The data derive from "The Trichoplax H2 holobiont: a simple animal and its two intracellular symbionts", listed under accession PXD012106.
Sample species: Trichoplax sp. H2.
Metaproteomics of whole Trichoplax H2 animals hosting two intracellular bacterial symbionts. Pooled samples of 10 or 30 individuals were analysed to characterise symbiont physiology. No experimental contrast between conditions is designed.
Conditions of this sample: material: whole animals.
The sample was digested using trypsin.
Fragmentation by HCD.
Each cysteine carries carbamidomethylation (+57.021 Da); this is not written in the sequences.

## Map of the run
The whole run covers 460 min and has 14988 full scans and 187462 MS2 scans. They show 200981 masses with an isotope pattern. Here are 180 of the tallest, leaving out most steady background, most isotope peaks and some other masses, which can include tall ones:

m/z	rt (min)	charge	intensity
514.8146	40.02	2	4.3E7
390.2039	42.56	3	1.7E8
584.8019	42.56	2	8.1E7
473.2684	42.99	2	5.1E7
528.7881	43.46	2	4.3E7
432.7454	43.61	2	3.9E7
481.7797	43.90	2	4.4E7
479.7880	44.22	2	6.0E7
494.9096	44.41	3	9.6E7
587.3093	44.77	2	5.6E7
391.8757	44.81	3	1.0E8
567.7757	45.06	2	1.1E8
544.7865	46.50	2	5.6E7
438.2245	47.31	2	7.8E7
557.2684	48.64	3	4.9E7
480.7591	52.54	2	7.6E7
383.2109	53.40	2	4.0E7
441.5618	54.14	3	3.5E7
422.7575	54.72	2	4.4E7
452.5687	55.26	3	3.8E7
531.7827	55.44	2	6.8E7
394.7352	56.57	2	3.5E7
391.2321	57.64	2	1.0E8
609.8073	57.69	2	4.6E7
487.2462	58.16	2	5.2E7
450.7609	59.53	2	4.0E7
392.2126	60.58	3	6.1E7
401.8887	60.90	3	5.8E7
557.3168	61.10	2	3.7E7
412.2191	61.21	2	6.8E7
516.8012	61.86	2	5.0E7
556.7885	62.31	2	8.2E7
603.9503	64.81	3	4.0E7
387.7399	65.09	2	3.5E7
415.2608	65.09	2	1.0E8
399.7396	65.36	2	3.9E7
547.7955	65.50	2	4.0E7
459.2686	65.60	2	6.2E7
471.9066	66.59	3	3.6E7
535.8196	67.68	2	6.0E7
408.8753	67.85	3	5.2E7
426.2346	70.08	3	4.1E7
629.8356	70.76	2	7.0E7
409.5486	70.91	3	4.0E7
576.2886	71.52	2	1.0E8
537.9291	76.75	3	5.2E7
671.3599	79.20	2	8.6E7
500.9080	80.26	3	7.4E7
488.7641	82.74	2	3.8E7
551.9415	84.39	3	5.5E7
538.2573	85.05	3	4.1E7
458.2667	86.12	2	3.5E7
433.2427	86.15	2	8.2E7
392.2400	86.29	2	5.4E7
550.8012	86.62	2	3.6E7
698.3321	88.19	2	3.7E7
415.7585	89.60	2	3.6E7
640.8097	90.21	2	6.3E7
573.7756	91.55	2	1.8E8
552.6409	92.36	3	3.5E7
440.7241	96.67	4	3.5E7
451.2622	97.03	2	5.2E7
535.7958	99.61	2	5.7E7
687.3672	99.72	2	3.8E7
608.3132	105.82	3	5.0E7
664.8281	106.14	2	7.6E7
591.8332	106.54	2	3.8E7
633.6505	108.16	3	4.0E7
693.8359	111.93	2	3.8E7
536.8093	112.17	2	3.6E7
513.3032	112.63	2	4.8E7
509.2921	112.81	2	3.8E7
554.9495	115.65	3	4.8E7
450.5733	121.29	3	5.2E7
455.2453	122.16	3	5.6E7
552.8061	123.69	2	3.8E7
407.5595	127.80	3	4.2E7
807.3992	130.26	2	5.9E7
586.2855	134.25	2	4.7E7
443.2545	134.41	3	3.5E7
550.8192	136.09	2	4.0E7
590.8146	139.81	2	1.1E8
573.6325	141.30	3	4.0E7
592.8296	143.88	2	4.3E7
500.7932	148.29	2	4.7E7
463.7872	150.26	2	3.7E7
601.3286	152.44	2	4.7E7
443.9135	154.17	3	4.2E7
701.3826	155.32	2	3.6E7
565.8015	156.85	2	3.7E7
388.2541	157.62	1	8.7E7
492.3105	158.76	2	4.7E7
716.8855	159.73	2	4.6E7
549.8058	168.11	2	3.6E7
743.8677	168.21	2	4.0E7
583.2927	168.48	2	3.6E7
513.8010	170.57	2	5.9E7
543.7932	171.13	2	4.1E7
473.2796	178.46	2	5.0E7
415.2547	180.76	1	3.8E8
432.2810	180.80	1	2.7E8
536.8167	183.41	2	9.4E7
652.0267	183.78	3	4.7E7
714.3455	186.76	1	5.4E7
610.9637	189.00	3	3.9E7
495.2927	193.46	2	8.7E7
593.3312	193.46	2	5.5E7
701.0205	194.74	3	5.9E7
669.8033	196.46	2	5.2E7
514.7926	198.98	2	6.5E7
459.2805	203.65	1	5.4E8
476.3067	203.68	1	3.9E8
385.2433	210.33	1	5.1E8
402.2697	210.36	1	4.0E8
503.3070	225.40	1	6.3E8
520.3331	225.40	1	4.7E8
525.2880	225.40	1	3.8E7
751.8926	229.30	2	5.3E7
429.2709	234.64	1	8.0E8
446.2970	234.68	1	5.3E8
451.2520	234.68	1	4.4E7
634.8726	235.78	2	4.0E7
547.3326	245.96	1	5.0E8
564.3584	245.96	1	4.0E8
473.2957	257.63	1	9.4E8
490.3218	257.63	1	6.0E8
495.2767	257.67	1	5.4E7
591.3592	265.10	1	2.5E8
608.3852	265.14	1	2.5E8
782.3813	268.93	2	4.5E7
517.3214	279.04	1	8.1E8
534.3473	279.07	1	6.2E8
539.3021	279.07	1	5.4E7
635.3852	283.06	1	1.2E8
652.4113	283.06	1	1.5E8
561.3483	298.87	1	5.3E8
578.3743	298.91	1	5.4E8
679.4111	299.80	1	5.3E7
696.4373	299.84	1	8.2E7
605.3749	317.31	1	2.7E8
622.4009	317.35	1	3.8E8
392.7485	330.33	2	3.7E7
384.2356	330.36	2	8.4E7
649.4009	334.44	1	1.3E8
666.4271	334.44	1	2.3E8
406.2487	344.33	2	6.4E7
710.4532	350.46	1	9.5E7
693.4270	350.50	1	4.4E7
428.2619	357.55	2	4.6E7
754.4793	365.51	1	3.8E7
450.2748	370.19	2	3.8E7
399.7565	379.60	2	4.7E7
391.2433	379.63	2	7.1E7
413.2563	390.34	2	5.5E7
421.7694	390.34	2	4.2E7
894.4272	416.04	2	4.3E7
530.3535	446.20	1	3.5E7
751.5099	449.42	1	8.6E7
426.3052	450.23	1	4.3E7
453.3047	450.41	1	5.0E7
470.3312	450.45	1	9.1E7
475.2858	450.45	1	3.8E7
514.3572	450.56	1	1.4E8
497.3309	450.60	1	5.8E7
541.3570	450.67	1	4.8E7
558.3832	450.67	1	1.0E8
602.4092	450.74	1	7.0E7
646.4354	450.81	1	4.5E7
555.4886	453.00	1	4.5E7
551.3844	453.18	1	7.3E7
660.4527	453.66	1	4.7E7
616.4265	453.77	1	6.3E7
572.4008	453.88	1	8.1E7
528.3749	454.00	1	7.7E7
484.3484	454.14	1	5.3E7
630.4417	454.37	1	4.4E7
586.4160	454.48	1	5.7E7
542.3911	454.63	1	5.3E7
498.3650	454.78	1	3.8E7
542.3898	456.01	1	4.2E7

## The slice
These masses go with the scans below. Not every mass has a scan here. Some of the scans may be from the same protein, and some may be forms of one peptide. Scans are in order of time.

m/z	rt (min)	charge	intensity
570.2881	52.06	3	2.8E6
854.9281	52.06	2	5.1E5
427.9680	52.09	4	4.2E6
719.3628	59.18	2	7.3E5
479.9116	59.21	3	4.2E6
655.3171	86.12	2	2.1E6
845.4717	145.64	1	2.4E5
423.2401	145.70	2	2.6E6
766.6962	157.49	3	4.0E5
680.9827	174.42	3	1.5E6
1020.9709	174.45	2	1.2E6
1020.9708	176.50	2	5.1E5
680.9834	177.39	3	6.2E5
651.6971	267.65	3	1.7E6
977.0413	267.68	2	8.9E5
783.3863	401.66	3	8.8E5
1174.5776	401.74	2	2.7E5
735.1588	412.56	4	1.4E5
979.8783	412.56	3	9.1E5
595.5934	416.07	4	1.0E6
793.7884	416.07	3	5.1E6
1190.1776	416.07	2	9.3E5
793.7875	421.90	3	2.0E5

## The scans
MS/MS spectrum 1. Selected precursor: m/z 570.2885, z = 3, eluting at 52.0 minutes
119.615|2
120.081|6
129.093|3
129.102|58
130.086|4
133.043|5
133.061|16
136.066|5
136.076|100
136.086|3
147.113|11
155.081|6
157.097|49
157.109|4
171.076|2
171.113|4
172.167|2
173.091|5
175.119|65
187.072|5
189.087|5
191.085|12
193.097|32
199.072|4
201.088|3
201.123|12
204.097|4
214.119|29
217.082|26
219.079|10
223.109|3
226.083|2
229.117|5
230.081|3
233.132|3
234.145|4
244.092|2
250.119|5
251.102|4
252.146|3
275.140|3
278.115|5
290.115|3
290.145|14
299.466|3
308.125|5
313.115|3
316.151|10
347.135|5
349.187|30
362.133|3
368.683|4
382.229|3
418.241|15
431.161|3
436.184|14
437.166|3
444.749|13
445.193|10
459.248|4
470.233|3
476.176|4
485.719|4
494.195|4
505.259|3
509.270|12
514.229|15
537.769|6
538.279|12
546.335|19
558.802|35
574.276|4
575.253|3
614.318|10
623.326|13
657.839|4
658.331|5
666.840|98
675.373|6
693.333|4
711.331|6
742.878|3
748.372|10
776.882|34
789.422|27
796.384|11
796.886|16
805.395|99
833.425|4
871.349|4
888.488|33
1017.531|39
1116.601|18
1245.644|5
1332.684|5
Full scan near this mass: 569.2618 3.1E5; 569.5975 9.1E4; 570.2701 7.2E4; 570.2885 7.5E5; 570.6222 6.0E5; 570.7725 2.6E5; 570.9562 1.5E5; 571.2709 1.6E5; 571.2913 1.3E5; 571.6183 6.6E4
Peak assignments: y1 +R = 175.12 | y2 +D = 290.15 | y3 +K = 418.24 | y4 +K = 546.34 | y5 +E = 675.37 | y6 +N = 789.42 | y7 +V = 888.49 | y7(2+) = 444.75 | y8 +E = 1017.53 | y8(2+) = 509.27 | y9 +V = 1116.60 | y9(2+) = 558.80 | y10 +E = 1245.64 | y10(2+) = 623.33 | y11 +S = 1332.68 | y11(2+) = 666.84 | y12(2+) +Y = 748.37 | y13(2+) +G = 776.88 | y14(2+) +G = 805.40 | b2 +VG = 157.10 | b3 +G = 214.12 | y1-H2O = 157.11 | y10-H2O(2+) = 614.32 | y11-H2O(2+) = 657.84 | y11-NH3(2+) = 658.33 | y14-H2O(2+) = 796.38 | y14-NH3(2+) = 796.89 | a2 = 129.10 | int(SE-CO) = 189.09 | int(SE-H2O) = 199.07 | int(EV-CO) = 201.12 | int(SE) = 217.08 | int(YS-CO) = 223.11 | int(NE-H2O) = 226.08 | int(EV) = 229.12 | int(NE) = 244.09 | int(YS) = 251.10 | int(GGY) = 278.12 | int(GYS-H2O) = 290.12 | int(GYS) = 308.13 | int(SEV) = 316.15 | int(GYSE) = 437.17 | int(SEVE) = 445.19 | imm. Y = 136.08
Top candidate: VGGYSEVEVNEKKDR
Est. probability: 0.99
Source protein: Heat shock protein 60 (TRIADDRAFT_54071, B3RR11, Trichoplax adhaerens)

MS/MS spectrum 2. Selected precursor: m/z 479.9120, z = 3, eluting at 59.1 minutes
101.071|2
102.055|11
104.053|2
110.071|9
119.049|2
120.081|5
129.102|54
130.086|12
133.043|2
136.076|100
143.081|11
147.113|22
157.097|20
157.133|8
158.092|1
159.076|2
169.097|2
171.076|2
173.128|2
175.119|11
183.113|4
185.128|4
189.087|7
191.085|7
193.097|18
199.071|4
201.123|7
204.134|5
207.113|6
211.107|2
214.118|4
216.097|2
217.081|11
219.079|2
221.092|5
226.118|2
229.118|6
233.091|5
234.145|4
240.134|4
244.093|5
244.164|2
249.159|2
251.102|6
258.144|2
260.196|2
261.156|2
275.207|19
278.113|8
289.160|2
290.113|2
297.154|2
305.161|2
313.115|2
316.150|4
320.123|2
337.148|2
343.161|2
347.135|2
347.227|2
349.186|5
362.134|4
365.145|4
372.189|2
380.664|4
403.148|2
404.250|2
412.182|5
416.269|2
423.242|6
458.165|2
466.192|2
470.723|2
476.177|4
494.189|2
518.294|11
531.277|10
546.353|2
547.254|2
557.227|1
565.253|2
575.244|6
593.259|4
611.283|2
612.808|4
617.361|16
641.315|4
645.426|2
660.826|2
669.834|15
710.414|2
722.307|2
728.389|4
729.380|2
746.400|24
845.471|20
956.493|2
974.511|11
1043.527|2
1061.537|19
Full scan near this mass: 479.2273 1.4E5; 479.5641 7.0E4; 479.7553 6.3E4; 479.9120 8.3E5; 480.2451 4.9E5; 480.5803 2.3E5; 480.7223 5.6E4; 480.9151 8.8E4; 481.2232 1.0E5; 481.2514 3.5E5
Relative to scan 1, the neutral mass is about 271.13 Da lighter. Shared peaks include that scan's b2 and b3. Shifted by that mass: that scan's y3 to 147.11 (y1 here), y4 to 275.21 (y2 here), y5 to 404.25 (y3 here), y6 to 518.29 (y4 here), y7 to 617.36 (y5 here).
Peak assignments: y1 +K = 147.11 | y2 +K = 275.21 | y3 +E = 404.25 | y4 +N = 518.29 | y5 +V = 617.36 | y6 +E = 746.40 | y7 +V = 845.47 | y7(2+) = 423.24 | y8 +E = 974.51 | y9 +S = 1061.54 | y9(2+) = 531.28 | y10(2+) +Y = 612.81 | y11(2+) +G = 641.32 | y12(2+) +G = 669.83 | b2 +VG = 157.10 | b3 +G = 214.12 | b6 +YSE = 593.26 | y1-NH3 = 130.09 | y6-H2O = 728.39 | y6-NH3 = 729.38 | y8-H2O = 956.49 | y9-H2O = 1043.53 | y12-H2O(2+) = 660.83 | b6-H2O = 575.24 | a2 = 129.10 | int(SE-CO) = 189.09 | int(GY-CO) = 193.10 | int(SE-H2O) = 199.07 | int(EV-CO) = 201.12 | int(EV-H2O) = 211.11 | int(NE-CO) = 216.10 | int(SE) = 217.08 | int(GY) = 221.09 | int(EV) = 229.12 | int(YS-H2O) = 233.09 | int(EK-H2O) = 240.13 | int(NE) = 244.09 | int(YS) = 251.10 | int(EK) = 258.14 | int(GGY) = 278.11 | int(SEV) = 316.15 | int(EVN) = 343.16 | int(GGYS) = 365.15 | int(NEK) = 372.19 | imm. E = 102.06 | imm. Y = 136.08
Top candidate: VGGYSEVEVNEKK
Est. probability: 0.99
Source protein: Heat shock protein 60 (TRIADDRAFT_54071, B3RR11, Trichoplax adhaerens)

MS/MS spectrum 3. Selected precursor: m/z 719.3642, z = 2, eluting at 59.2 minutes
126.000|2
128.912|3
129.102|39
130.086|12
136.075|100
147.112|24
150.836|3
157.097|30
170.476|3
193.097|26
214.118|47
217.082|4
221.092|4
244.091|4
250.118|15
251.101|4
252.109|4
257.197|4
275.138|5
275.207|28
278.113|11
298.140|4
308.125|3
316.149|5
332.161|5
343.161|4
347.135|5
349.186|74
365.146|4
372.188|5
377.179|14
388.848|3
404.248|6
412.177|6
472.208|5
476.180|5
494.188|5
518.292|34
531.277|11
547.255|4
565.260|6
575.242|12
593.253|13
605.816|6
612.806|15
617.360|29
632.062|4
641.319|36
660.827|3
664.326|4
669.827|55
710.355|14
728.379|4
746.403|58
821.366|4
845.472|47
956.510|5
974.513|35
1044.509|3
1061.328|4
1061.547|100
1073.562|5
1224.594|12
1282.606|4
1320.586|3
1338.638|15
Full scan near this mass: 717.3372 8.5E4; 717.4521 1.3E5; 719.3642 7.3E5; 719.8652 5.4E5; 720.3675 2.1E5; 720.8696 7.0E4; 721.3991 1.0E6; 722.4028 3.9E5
Same neutral mass as scan 2, in a different charge state and at about the same time. The peaks in common include that scan's y6, y7, y8, y9, y9(2+), y10(2+), y11(2+) and y12(2+).
Peak assignments: y1 +K = 147.11 | y2 +K = 275.21 | y3 +E = 404.25 | y4 +N = 518.29 | y5 +V = 617.36 | y6 +E = 746.40 | y7 +V = 845.47 | y8 +E = 974.51 | y9 +S = 1061.55 | y9(2+) = 531.28 | y10(2+) +Y = 612.81 | y11(2+) +G = 641.32 | y12 +G = 1338.64 | y12(2+) = 669.83 | b2 +VG = 157.10 | b3 +G = 214.12 | b4 +Y = 377.18 | b6 +SE = 593.25 | b8 +VE = 821.37 | y1-NH3 = 130.09 | y2-H2O = 257.20 | y8-H2O = 956.51 | y9-NH3 = 1044.51 | y12-H2O(2+) = 660.83 | b6-H2O = 575.24 | a2 = 129.10 | a4 = 349.19 | a6 = 565.26 | precursor-H2O(2+) = 710.36 | int(GY-CO) = 193.10 | int(SE) = 217.08 | int(GY) = 221.09 | int(NE) = 244.09 | int(YS) = 251.10 | int(GGY) = 278.11 | int(SEV-H2O) = 298.14 | int(GYS) = 308.13 | int(SEV) = 316.15 | int(EVN) = 343.16 | int(GGYS) = 365.15 | int(NEK) = 372.19 | imm. Y = 136.08
Top candidate: VGGYSEVEVNEKK
Est. probability: 0.99
Source protein: Heat shock protein 60 (TRIADDRAFT_54071, B3RR11, Trichoplax adhaerens)

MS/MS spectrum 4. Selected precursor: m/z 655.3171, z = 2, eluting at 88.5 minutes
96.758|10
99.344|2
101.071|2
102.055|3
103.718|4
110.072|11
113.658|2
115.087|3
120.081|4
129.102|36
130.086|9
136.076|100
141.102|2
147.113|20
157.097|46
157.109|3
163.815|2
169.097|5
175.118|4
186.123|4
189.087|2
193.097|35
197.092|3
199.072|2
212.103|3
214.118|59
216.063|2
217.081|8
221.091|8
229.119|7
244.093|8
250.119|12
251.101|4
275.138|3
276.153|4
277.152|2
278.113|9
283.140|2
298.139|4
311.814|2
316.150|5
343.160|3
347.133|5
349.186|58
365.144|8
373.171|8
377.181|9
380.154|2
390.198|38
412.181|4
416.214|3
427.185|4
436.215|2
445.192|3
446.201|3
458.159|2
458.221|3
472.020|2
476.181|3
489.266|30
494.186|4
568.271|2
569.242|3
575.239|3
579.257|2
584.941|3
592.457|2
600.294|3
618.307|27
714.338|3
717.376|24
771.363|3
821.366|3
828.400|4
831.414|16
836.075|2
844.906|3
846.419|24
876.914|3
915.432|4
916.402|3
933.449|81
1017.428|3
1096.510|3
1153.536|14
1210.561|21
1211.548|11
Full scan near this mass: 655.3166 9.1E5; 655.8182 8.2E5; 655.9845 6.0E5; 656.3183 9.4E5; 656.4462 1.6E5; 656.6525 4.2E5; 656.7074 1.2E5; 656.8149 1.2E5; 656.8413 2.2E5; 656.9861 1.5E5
Relative to scan 3, the neutral mass is about 128.09 Da lighter. Shared peaks include scan 3's b2, b3, b4, b8 and y1. Shifted by that mass: that scan's y3 to 276.15 (y2 here), y4 to 390.20 (y3 here), y5 to 489.27 (y4 here), y6 to 618.31 (y5 here), y7 to 717.38 (y6 here).
Peak assignments: y1 +K = 147.11 | y2 +E = 276.15 | y3 +N = 390.20 | y4 +V = 489.27 | y5 +E = 618.31 | y6 +V = 717.38 | y7 +E = 846.42 | y8 +S = 933.45 | y9 +Y = 1096.51 | y10 +G = 1153.54 | y11 +G = 1210.56 | b2 +VG = 157.10 | b3 +G = 214.12 | b4 +Y = 377.18 | b8 = 821.37 | y1-NH3 = 130.09 | y3-NH3 = 373.17 | y5-H2O = 600.29 | y7-H2O = 828.40 | y8-H2O = 915.43 | y8-H2O(2+) = 458.22 | y10-H2O(2+) = 568.27 | b5-H2O = 446.20 | a2 = 129.10 | a3 = 186.12 | a4 = 349.19 | int(SE-CO) = 189.09 | int(GY-CO) = 193.10 | int(SE-H2O) = 199.07 | int(SE) = 217.08 | int(GY) = 221.09 | int(EV) = 229.12 | int(NE) = 244.09 | int(YS) = 251.10 | int(GGY) = 278.11 | int(SEV-H2O) = 298.14 | int(SEV) = 316.15 | int(EVN) = 343.16 | int(GGYS) = 365.14 | int(SEVE) = 445.19 | imm. E = 102.06 | imm. Y = 136.08
Top candidate: VGGYSEVEVNEK
Est. probability: 0.99
Source protein: Heat shock protein 60 (TRIADDRAFT_54071, B3RR11, Trichoplax adhaerens)

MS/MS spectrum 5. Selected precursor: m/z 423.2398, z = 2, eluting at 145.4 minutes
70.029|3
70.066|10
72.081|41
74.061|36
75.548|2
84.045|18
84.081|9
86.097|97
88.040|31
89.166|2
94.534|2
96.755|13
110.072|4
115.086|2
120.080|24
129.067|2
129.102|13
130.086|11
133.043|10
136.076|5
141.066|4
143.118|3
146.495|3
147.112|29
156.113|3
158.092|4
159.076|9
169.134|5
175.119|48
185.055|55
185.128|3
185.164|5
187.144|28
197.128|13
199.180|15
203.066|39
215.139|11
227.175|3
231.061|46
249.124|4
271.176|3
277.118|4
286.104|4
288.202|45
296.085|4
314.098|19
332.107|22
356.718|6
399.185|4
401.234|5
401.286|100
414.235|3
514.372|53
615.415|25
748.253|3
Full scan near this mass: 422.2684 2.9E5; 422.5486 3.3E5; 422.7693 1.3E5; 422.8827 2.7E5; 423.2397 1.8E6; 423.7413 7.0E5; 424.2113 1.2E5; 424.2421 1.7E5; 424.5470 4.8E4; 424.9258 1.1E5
Peak assignments: y1 +R = 175.12 | y2 +L = 288.20 | y3 +I = 401.29 | y4 +L = 514.37 | y5 +T = 615.42 | b2 +DD = 231.06 | b3 +T = 332.11 | y1-NH3 = 158.09 | y2-NH3 = 271.18 | y6-H2O(2+) = 356.72 | b3-H2O = 314.10 | a1 = 88.04 | a2 = 203.07 | precursor-H2O(2+) = 414.24 | int(TL-CO) = 187.14 | int(TL-H2O) = 197.13 | int(LI-CO) = 199.18 | int(TL) = 215.14 | int(LI) = 227.18 | imm. T = 74.06 | imm. L/I = 86.10
Top candidate: DDTLILR
Est. probability: 0.99
Source protein: Heat shock protein 60 (TRIADDRAFT_54071, B3RR11, Trichoplax adhaerens)

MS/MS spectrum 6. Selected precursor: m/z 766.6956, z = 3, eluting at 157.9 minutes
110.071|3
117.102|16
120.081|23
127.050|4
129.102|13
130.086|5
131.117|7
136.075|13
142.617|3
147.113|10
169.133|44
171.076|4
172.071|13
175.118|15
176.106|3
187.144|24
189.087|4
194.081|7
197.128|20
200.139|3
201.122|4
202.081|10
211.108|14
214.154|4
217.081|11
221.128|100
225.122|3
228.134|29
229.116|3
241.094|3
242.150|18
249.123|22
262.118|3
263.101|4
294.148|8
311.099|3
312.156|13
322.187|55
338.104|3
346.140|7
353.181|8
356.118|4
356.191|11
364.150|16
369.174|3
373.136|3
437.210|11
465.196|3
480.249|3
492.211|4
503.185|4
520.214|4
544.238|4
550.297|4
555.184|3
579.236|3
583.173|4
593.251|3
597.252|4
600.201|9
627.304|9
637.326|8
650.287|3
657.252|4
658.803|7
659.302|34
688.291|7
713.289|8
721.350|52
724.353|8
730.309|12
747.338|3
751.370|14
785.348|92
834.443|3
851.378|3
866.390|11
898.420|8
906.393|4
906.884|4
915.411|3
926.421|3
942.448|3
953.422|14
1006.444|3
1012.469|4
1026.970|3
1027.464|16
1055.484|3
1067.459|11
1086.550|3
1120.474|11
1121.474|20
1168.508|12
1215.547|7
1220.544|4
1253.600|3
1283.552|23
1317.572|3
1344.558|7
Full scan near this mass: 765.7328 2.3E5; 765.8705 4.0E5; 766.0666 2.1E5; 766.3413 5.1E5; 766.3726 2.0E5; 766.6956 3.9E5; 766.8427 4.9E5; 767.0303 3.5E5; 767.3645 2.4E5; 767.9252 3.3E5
Peak assignments: y1 +K = 147.11 | y5 = 724.35 | y7 +SD = 926.42 | y8 +T = 1027.46 | y10 +ST = 1215.55 | y14(2+) = 851.38 | y15(2+) +Q = 915.41 | b2 +VQ = 228.13 | b3 +Q = 356.19 | y1-H2O = 129.10 | y1-NH3 = 130.09 | y15-H2O(2+) = 906.39 | y15-NH3(2+) = 906.88 | y17-H2O(2+) = 1026.97 | b2-NH3 = 211.11 | b11-H2O = 1253.60 | a2 = 200.14 | imm. Y = 136.08
Top candidate: VQQLQEDIESTTSDYEREK
Est. probability: 0.90
Source protein: Heat shock protein 60 (TRIADDRAFT_54071, B3RR11, Trichoplax adhaerens)
Another precursor seems to contribute: TFDTNSDNSIDFR, 2+, precursor 766.34. Ions: y1 = 175.12 | b2 = 249.12 | y2 = 322.19 | b3 = 364.15 | y3 = 437.21 | b4 = 465.20 | y4 = 550.30 | b5 = 579.24 | y5 = 637.33 | y6 = 751.37 | y11 = 1283.55

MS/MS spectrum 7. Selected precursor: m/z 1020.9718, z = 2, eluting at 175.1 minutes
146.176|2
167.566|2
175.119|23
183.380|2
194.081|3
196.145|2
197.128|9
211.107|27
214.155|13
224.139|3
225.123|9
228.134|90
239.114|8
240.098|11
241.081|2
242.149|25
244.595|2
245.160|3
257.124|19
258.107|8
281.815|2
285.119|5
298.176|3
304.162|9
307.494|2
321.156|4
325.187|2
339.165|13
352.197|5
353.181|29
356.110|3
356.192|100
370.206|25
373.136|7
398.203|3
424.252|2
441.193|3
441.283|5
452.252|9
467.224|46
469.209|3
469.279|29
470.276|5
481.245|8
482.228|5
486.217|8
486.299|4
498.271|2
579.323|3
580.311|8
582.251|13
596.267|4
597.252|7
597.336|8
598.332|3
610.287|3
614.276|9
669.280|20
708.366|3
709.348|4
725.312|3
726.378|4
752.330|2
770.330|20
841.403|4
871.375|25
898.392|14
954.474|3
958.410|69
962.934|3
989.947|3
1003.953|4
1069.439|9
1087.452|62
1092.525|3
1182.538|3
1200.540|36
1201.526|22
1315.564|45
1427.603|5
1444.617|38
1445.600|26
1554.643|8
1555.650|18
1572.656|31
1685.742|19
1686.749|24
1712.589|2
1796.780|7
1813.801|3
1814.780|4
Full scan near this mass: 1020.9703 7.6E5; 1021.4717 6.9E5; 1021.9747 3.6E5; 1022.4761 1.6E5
Compared with scan 6, this peptide measures about 257.14 Da lighter. Recurring here: scan 6's b2 and b3. Shifted by that mass: that scan's y5 to 467.22 (y3 here), y7 to 669.28 (y5 here), y8 to 770.33 (y6 here), y10 to 958.41 (y8 here).
Peak assignments: y1 +R = 175.12 | y2 +E = 304.16 | y3 +Y = 467.22 | y4 +D = 582.25 | y5 +S = 669.28 | y6 +T = 770.33 | y7 +T = 871.38 | y8 +S = 958.41 | y9 +E = 1087.45 | y10 +I = 1200.54 | y11 +D = 1315.56 | y12 +E = 1444.62 | y13 +Q = 1572.66 | y14 +L = 1685.74 | y15 +Q = 1813.80 | b2 +VQ = 228.13 | b3 +Q = 356.19 | b4 +L = 469.28 | b5 +Q = 597.34 | b6 +E = 726.38 | b7 +D = 841.40 | y9-H2O = 1069.44 | y13-H2O = 1554.64 | y13-NH3 = 1555.65 | y15-NH3 = 1796.78 | y15-H2O(2+) = 898.39 | b2-NH3 = 211.11 | b3-NH3 = 339.17 | b4-NH3 = 452.25 | b5-H2O = 579.32 | b5-NH3 = 580.31 | b6-H2O = 708.37 | b6-NH3 = 709.35 | a4 = 441.28 | int(QL-CO) = 214.16 | int(QE-H2O) = 240.10 | int(QL) = 242.15 | int(QQ) = 257.12 | int(QE) = 258.11 | int(QQL) = 370.21 | int(QED) = 373.14 | int(LQED) = 486.22 | y14 isotope = 1686.75
Top candidate: VQQLQEDIESTTSDYER
Est. probability: 0.99
Source protein: Heat shock protein 60 (TRIADDRAFT_54071, B3RR11, Trichoplax adhaerens)

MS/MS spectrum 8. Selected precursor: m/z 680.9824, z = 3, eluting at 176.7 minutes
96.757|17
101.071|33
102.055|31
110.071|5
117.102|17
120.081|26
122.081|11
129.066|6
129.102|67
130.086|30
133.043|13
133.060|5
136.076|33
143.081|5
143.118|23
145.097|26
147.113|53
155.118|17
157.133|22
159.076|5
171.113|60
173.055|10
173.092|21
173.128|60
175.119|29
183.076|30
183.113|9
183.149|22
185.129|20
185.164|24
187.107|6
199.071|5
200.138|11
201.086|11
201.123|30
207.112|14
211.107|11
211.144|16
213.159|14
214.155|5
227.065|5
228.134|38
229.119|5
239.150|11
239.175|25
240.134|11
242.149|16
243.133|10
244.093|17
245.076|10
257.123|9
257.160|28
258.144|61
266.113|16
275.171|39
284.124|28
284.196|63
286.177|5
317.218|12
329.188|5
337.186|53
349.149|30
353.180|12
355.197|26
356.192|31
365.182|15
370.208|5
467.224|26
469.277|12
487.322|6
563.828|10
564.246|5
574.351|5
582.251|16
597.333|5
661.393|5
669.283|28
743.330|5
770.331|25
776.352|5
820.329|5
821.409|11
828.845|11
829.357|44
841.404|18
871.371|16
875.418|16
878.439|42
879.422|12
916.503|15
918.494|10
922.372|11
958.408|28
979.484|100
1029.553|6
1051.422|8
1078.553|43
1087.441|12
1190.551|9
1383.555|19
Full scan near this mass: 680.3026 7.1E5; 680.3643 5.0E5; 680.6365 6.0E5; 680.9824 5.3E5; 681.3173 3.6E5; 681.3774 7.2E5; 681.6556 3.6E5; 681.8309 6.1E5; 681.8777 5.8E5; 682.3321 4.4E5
Same neutral mass as scan 7, in a different charge state, but 2 min later. Shared peaks include scan 7's y1, y3, y4, y5, y6, y7, y8 and y9.
Peak assignments: y1 +R = 175.12 | y3 +YE = 467.22 | y4 +D = 582.25 | y5 +S = 669.28 | y6 +T = 770.33 | y7 +T = 871.37 | y8 +S = 958.41 | y9 +E = 1087.44 | b2 +VQ = 228.13 | b3 +Q = 356.19 | b4 +L = 469.28 | b5 +Q = 597.33 | b7 +ED = 841.40 | y4-H2O = 564.25 | b2-NH3 = 211.11 | a2 = 200.14 | imm. Q = 101.07 | imm. E = 102.06 | imm. Y = 136.08
Top candidate: VQQLQEDIESTTSDYER
Est. probability: 0.99
Source protein: Heat shock protein 60 (TRIADDRAFT_54071, B3RR11, Trichoplax adhaerens)

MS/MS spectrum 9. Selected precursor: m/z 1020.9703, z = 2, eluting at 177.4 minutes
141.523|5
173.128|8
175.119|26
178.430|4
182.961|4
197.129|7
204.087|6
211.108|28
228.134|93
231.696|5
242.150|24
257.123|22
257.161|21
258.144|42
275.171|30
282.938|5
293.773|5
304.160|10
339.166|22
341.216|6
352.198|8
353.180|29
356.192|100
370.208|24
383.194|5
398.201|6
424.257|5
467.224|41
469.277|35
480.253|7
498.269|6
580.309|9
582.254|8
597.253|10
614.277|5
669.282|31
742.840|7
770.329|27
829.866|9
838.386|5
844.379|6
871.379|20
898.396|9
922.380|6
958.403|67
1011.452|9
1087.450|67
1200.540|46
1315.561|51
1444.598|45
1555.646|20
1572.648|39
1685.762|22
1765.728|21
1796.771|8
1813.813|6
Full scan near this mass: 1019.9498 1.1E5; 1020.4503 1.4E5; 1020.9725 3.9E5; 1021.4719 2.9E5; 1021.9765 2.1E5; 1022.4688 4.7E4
Same neutral mass as scan 8, at another charge. Recurring here: that scan's y1, y3, y4, y5, y6, y7, y8 and y9.
Peak assignments: y1 +R = 175.12 | y2 +E = 304.16 | y3 +Y = 467.22 | y4 +D = 582.25 | y5 +S = 669.28 | y6 +T = 770.33 | y7 +T = 871.38 | y8 +S = 958.40 | y9 +E = 1087.45 | y10 +I = 1200.54 | y11 +D = 1315.56 | y12 +E = 1444.60 | y13 +Q = 1572.65 | y14 +L = 1685.76 | y15 +Q = 1813.81 | b2 +VQ = 228.13 | b3 +Q = 356.19 | b4 +L = 469.28 | y13-NH3 = 1555.65 | y15-NH3 = 1796.77 | y15-H2O(2+) = 898.40 | b2-NH3 = 211.11 | b3-NH3 = 339.17 | b5-NH3 = 580.31 | int(QL) = 242.15 | int(QQ) = 257.12 | int(QQL) = 370.21 | int(QQLQ) = 498.27
Top candidate: VQQLQEDIESTTSDYER
Est. probability: 0.99
Source protein: Heat shock protein 60 (TRIADDRAFT_54071, B3RR11, Trichoplax adhaerens)

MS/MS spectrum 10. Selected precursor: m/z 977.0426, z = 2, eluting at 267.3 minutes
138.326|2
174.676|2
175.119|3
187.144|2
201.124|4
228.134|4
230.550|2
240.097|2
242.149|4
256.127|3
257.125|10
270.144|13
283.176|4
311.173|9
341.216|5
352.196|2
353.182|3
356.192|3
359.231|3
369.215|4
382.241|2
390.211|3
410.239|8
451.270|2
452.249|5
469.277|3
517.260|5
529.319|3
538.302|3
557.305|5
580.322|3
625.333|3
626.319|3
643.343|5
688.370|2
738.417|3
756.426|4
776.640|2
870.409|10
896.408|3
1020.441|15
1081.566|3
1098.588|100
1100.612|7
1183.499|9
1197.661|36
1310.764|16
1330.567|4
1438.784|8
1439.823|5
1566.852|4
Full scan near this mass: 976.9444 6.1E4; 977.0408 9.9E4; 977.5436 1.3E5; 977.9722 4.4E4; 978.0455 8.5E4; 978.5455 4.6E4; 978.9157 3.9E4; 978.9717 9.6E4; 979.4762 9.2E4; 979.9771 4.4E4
Peak assignments: y1 +R = 175.12 | y3 +TN = 390.21 | y6 +IAN = 688.37 | y10 = 1098.59 | y11 +V = 1197.66 | y14 +QQI = 1566.85 | b2 +IS = 201.12 | b6 = 643.34 | b7 +I = 756.43 | y10-NH3 = 1081.57 | b3-H2O = 270.14 | b4-H2O = 369.22 | b6-H2O = 625.33 | b6-NH3 = 626.32 | b7-H2O = 738.42 | int(VQ) = 228.13 | int(QI) = 242.15 | int(QQ) = 257.13 | int(QIV) = 341.22 | int(VQQ) = 356.19 | int(VQQI) = 469.28
Top candidate: ISSVQQIVPALEIANTNR
Est. probability: 0.99
Source protein: Heat shock protein 60 (TRIADDRAFT_54071, B3RR11, Trichoplax adhaerens)

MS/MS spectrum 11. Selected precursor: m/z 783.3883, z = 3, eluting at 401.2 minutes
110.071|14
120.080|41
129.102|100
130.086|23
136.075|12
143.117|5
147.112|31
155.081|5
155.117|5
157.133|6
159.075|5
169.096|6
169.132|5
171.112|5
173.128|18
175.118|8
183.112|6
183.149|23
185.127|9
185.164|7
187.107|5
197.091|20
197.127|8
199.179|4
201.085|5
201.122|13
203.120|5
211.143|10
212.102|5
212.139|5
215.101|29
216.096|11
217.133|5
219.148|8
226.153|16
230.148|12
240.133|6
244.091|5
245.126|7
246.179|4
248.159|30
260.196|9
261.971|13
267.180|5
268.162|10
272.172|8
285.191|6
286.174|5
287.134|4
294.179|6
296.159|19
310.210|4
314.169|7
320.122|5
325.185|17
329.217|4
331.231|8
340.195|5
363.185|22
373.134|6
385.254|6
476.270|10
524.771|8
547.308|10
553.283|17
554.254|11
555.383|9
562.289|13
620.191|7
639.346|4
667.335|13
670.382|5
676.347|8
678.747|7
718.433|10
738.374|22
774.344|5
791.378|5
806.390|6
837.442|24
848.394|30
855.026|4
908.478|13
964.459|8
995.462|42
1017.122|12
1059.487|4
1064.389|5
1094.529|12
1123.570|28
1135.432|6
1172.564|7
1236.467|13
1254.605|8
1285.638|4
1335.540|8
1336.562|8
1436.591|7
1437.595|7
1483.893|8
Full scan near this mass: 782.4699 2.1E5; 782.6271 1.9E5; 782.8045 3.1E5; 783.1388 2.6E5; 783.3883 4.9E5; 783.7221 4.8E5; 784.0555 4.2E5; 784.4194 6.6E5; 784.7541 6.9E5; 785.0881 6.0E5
Peak assignments: y1 +K = 147.11 | y2 +T = 248.16 | y3 +D = 363.19 | y4 +I = 476.27 | y5 +A = 547.31 | y6 +E = 676.35 | y7 +D = 791.38 | y8 +G = 848.39 | y9 +F = 995.46 | y10 +V = 1094.53 | b5 = 554.25 | b6 +I = 667.34 | b7 +A = 738.37 | b8 +V = 837.44 | b9 +A = 908.48 | b12 +TGG = 1123.57 | b12(2+) = 562.29 | b13 +M = 1254.61 | y1-H2O = 129.10 | y1-NH3 = 130.09 | y2-H2O = 230.15 | y7-NH3 = 774.34 | b11-H2O(2+) = 524.77 | b12-H2O(2+) = 553.28 | a6 = 639.35 | int(TGG) = 216.10 | int(ATGG) = 287.13 | int(EAI-H2O) = 296.16 | int(EAI) = 314.17 | int(FGD) = 320.12 | int(GDEA) = 373.13 | imm. H = 110.07 | imm. F = 120.08
Top candidate: STLHDIAVATGGMVFGDEAIDTK
Est. probability: 0.98
Source protein: Heat shock protein 60 (TRIADDRAFT_54071, B3RR11, Trichoplax adhaerens)

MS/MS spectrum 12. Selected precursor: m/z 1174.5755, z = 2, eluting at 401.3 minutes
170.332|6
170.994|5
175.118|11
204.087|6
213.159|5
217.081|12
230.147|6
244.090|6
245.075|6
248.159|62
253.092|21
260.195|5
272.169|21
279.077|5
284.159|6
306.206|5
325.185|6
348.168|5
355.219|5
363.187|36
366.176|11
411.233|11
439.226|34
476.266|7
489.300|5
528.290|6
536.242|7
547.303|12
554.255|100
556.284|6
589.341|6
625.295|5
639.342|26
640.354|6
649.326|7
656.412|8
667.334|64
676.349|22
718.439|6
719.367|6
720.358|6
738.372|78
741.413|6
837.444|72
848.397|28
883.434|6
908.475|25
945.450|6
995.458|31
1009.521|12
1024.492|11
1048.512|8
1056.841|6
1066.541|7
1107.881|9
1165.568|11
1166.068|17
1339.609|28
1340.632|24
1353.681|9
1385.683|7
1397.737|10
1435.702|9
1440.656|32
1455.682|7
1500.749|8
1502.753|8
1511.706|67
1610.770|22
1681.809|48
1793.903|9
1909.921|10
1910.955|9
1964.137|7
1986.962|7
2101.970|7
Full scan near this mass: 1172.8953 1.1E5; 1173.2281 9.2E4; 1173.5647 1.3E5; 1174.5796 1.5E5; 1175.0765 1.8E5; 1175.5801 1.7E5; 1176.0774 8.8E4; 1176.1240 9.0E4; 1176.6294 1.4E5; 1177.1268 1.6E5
The same neutral mass as scan 11, in a different charge state and at about the same time. The peaks in common include scan 11's b9, y2, y3, y4, y5, y6, y8 and y9.
Peak assignments: y2 +TK = 248.16 | y3 +D = 363.19 | y4 +I = 476.27 | y5 +A = 547.30 | y6 +E = 676.35 | y8 +GD = 848.40 | y9 +F = 995.46 | y13 = 1339.61 | y14 +T = 1440.66 | y15 +A = 1511.71 | y16 +V = 1610.77 | y17 +A = 1681.81 | y19 +DI = 1909.92 | b4 = 439.23 | b5 +D = 554.26 | b6 +I = 667.33 | b7 +A = 738.37 | b8 +V = 837.44 | b9 +A = 908.48 | b10 +T = 1009.52 | b11 +G = 1066.54 | b14 +GMV = 1353.68 | b15 +F = 1500.75 | y2-H2O = 230.15 | b3-H2O = 284.16 | b5-H2O = 536.24 | b6-H2O = 649.33 | b7-H2O = 720.36 | a4 = 411.23 | a6 = 639.34 | precursor-H2O(2+) = 1165.57 | precursor-NH3(2+) = 1166.07 | int(DT) = 217.08 | int(DE) = 245.08 | int(HD) = 253.09 | int(LHD) = 366.18
Top candidate: STLHDIAVATGGMVFGDEAIDTK
Est. probability: 0.99
Source protein: Heat shock protein 60 (TRIADDRAFT_54071, B3RR11, Trichoplax adhaerens)

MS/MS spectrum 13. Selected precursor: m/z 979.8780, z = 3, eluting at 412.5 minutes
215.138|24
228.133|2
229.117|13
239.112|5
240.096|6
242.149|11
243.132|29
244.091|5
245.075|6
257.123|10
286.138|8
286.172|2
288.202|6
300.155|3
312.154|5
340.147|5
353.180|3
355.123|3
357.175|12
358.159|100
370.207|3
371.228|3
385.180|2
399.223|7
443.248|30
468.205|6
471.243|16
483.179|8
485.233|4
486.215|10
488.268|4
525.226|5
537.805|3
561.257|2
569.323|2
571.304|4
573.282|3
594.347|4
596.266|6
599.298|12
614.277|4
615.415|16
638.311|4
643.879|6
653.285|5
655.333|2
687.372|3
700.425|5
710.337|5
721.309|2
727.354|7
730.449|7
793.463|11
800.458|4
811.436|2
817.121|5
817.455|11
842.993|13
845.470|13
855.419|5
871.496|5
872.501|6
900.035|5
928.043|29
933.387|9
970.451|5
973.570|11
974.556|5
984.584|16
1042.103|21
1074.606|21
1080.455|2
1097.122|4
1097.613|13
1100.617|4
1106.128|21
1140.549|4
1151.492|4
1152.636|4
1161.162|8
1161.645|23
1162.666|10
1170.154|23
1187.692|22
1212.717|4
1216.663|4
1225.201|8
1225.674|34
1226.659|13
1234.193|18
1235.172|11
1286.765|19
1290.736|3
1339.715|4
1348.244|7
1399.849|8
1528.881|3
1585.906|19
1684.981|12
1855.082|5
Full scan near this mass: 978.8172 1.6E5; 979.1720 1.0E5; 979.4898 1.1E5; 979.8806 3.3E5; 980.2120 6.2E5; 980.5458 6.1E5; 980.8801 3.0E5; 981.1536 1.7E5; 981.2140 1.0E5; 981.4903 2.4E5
Peak assignments: y2 +LR = 288.20 | y5 +TLI = 615.42 | y6 +D = 730.45 | y7 +D = 845.47 | y8 +K = 973.57 | y9 +T = 1074.61 | y9(2+) = 537.81 | y10 +I = 1187.69 | y10(2+) = 594.35 | y11 +V = 1286.77 | y11(2+) = 643.88 | y12 +I = 1399.85 | y12(2+) = 700.43 | y13 +E = 1528.88 | y14 +G = 1585.91 | y14(2+) = 793.46 | y15 +V = 1684.98 | y15(2+) = 842.99 | y17 +GI = 1855.08 | y17(2+) = 928.04 | y18(2+) +L = 984.58 | y19(2+) +D = 1042.10 | y20(2+) +Q = 1106.13 | y21(2+) +Q = 1170.15 | y22(2+) +Q = 1234.19 | y23(2+) +I = 1290.74 | y24(2+) +D = 1348.24 | b2 +IE = 243.13 | b3 +D = 358.16 | b4 +I = 471.24 | b5 +Q = 599.30 | b6 +Q = 727.35 | b7 +Q = 855.42 | b8 +D = 970.45 | b10 +LG = 1140.55 | y20-H2O(2+) = 1097.12 | y20-NH3(2+) = 1097.61 | y21-H2O(2+) = 1161.16 | y21-NH3(2+) = 1161.65 | y22-H2O(2+) = 1225.20 | y22-NH3(2+) = 1225.67 | y24-NH3(2+) = 1339.72 | b3-H2O = 340.15 | b6-NH3 = 710.34 | a2 = 215.14 | a4 = 443.25 | a5 = 571.30 | int(DI) = 229.12 | int(IQ) = 242.15 | int(QD) = 244.09 | int(ED) = 245.08 | int(QQ) = 257.12 | int(DLG) = 286.14 | int(GEI) = 300.16 | int(DIQ) = 357.18 | int(IQQ) = 370.21 | int(QQQ) = 385.18 | int(DLGI) = 399.22 | int(DIQQ) = 485.23 | int(EDIQ) = 486.22
Top candidate: IEDIQQQDLGIVGEIVITKDDTLILR
Est. probability: 0.99
Source protein: Heat shock protein 60 (TRIADDRAFT_54071, B3RR11, Trichoplax adhaerens)

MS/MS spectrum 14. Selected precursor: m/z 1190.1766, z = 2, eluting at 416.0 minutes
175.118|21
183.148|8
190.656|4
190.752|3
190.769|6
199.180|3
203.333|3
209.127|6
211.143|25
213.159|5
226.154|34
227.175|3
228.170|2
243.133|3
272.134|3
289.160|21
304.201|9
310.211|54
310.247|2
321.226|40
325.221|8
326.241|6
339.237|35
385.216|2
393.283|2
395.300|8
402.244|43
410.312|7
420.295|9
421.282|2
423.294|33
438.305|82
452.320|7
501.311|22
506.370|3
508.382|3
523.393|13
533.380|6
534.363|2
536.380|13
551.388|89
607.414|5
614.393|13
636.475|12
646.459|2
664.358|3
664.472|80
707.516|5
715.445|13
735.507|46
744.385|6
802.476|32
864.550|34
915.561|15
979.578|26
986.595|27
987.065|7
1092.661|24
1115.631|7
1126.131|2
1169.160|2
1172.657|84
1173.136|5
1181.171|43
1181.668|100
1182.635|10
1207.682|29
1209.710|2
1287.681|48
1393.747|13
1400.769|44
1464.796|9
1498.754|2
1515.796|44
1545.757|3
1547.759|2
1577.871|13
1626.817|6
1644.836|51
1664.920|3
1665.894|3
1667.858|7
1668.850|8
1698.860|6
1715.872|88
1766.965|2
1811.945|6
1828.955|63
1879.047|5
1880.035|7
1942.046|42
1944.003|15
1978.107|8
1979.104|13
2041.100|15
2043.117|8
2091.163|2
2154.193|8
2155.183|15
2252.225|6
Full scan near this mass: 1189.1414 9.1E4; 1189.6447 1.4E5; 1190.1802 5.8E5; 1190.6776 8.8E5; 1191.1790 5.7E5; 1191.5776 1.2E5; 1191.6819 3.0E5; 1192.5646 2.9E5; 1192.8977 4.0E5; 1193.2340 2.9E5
Peak assignments: y1 +R = 175.12 | y2 +N = 289.16 | y3 +L = 402.24 | y4 +V = 501.31 | y5 +L = 614.39 | y6 +T = 715.45 | y7 +S = 802.48 | y8 +L = 915.56 | y9 +A = 986.60 | y10 +E = 1115.63 | y11 +G = 1172.66 | y12 +D = 1287.68 | y13 +I = 1400.77 | y14 +D = 1515.80 | y15 +E = 1644.84 | y16 +A = 1715.87 | y17 +I = 1828.96 | y18 +I = 1942.05 | y19 +V = 2041.10 | y20 +L = 2154.19 | y21(2+) +P = 1126.13 | b2 +KP = 226.15 | b3 +L = 339.24 | b4 +V = 438.31 | b5 +I = 551.39 | b6 +I = 664.47 | b7 +A = 735.51 | b8 +E = 864.55 | b9 +D = 979.58 | b10 +I = 1092.66 | b11 +D = 1207.68 | b13 +GE = 1393.75 | b14 +A = 1464.80 | b15 +L = 1577.87 | b18 +STL = 1879.05 | b19 +V = 1978.11 | y2-NH3 = 272.13 | y3-NH3 = 385.22 | y14-NH3 = 1498.75 | y15-H2O = 1626.82 | y16-NH3 = 1698.86 | y17-NH3 = 1811.95 | b2-NH3 = 209.13 | b3-H2O = 321.23 | b4-H2O = 420.30 | b4-NH3 = 421.28 | b5-H2O = 533.38 | b5-NH3 = 534.36 | b6-H2O = 646.46 | a4 = 410.31 | a5 = 523.39 | a6 = 636.48 | a7 = 707.52 | precursor-H2O(2+) = 1181.17 | precursor-NH3(2+) = 1181.67 | int(PL-CO) = 183.15 | int(II-CO) = 199.18 | int(PL) = 211.14 | int(LV) = 213.16 | int(II) = 227.18 | int(PLV) = 310.21 | int(LVI) = 326.24 | int(PLVI) = 423.29 | int(PLVII) = 536.38 | int(PLVIIA) = 607.41 | b18 isotope = 1880.04 | b19 isotope = 1979.10 | y20 isotope = 2155.18
Top candidate: KPLVIIAEDIDGEALSTLVLNR
Est. probability: 0.99
Source protein: Heat shock protein 60 (TRIADDRAFT_54071, B3RR11, Trichoplax adhaerens)

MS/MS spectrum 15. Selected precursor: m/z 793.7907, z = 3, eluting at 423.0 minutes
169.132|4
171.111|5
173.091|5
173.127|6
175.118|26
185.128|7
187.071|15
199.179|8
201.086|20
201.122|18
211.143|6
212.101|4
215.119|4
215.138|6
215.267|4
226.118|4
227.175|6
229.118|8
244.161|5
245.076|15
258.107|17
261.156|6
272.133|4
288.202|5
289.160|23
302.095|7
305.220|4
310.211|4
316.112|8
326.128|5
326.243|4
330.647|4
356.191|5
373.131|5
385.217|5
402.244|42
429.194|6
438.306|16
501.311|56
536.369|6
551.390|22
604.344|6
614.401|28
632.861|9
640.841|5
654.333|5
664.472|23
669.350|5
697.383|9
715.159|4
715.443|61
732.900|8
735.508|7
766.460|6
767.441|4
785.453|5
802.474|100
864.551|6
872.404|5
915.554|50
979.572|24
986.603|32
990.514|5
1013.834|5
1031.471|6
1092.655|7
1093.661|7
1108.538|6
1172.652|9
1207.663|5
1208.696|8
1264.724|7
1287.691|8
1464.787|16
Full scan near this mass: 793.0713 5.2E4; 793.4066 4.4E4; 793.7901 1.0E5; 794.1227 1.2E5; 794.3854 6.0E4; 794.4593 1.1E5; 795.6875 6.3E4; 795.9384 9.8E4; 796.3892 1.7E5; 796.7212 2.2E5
Same neutral mass as scan 14, in a different charge state, but 7 min later. Recurring here: that scan's y4, y5, y6, y7, y8, y9, y11 and y12.
Peak assignments: y1 +R = 175.12 | y2 +N = 289.16 | y3 +L = 402.24 | y4 +V = 501.31 | y5 +L = 614.40 | y6 +T = 715.44 | y7 +S = 802.47 | y8 +L = 915.55 | y9 +A = 986.60 | y11 +GE = 1172.65 | y12 +D = 1287.69 | b4 = 438.31 | b5 +I = 551.39 | b6 +I = 664.47 | b7 +A = 735.51 | b8 +E = 864.55 | b9 +D = 979.57 | b10 +I = 1092.66 | b11(2+) +D = 604.34 | b12 +G = 1264.72 | b12(2+) = 632.86 | b13(2+) +E = 697.38 | b14 +A = 1464.79 | b14(2+) = 732.90 | y2-NH3 = 272.13 | y3-NH3 = 385.22 | y7-NH3 = 785.45 | b4-NH3(2+) = 211.14 | int(AE-CO) = 173.09 | int(LS-CO) = 173.13 | int(IA) = 185.13 | int(GE) = 187.07 | int(II-CO) = 199.18 | int(AE) = 201.09 | int(LS) = 201.12 | int(TL) = 215.14 | int(II) = 227.18 | int(DI) = 229.12 | int(ED) = 245.08 | int(GEA) = 258.11 | int(DGE) = 302.10 | int(PLV) = 310.21 | int(AED) = 316.11 | int(LVI) = 326.24 | int(DGEA) = 373.13 | int(IAED) = 429.19 | b10 isotope = 1093.66
Top candidate: KPLVIIAEDIDGEALSTLVLNR
Est. probability: 0.99
Source protein: Heat shock protein 60 (TRIADDRAFT_54071, B3RR11, Trichoplax adhaerens)

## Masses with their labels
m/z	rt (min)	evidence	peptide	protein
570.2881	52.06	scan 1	VGGYSEVEVNEKKDR	Heat shock protein 60 (B3RR11)
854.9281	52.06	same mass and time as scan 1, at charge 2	VGGYSEVEVNEKKDR	Heat shock protein 60 (B3RR11)
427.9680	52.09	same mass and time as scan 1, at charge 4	VGGYSEVEVNEKKDR	Heat shock protein 60 (B3RR11)
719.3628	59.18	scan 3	VGGYSEVEVNEKK	Heat shock protein 60 (B3RR11)
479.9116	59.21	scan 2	VGGYSEVEVNEKK	Heat shock protein 60 (B3RR11)
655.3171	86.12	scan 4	VGGYSEVEVNEK	Heat shock protein 60 (B3RR11)
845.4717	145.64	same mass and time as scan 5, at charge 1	DDTLILR	Heat shock protein 60 (B3RR11)
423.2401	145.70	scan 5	DDTLILR	Heat shock protein 60 (B3RR11)
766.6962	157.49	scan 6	VQQLQEDIESTTSDYEREK	Heat shock protein 60 (B3RR11)
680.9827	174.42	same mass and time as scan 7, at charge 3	VQQLQEDIESTTSDYER	Heat shock protein 60 (B3RR11)
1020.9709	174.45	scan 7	VQQLQEDIESTTSDYER	Heat shock protein 60 (B3RR11)
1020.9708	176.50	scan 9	VQQLQEDIESTTSDYER	Heat shock protein 60 (B3RR11)
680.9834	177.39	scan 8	VQQLQEDIESTTSDYER	Heat shock protein 60 (B3RR11)
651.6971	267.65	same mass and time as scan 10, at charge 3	ISSVQQIVPALEIANTNR	Heat shock protein 60 (B3RR11)
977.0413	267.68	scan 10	ISSVQQIVPALEIANTNR	Heat shock protein 60 (B3RR11)
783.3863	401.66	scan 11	STLHDIAVATGGMVFGDEAIDTK	Heat shock protein 60 (B3RR11)
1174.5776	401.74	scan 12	STLHDIAVATGGMVFGDEAIDTK	Heat shock protein 60 (B3RR11)
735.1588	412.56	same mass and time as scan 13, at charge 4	IEDIQQQDLGIVGEIVITKDDTLILR	Heat shock protein 60 (B3RR11)
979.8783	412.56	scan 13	IEDIQQQDLGIVGEIVITKDDTLILR	Heat shock protein 60 (B3RR11)
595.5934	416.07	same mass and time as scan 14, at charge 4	KPLVIIAEDIDGEALSTLVLNR	Heat shock protein 60 (B3RR11)
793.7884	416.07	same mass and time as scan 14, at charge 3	KPLVIIAEDIDGEALSTLVLNR	Heat shock protein 60 (B3RR11)
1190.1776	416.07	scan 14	KPLVIIAEDIDGEALSTLVLNR	Heat shock protein 60 (B3RR11)
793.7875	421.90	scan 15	KPLVIIAEDIDGEALSTLVLNR	Heat shock protein 60 (B3RR11)

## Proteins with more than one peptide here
- Scans 1, 2, 3, 4, 5, 6, 7, 8, 9, 10, 11, 12, 13, 14 and 15: 10 peptides of Heat shock protein 60 (TRIADDRAFT_54071, B3RR11, Trichoplax adhaerens). These scans cover residues 252-291, 312-360, 372-390 and 407-421 of its 578 residues.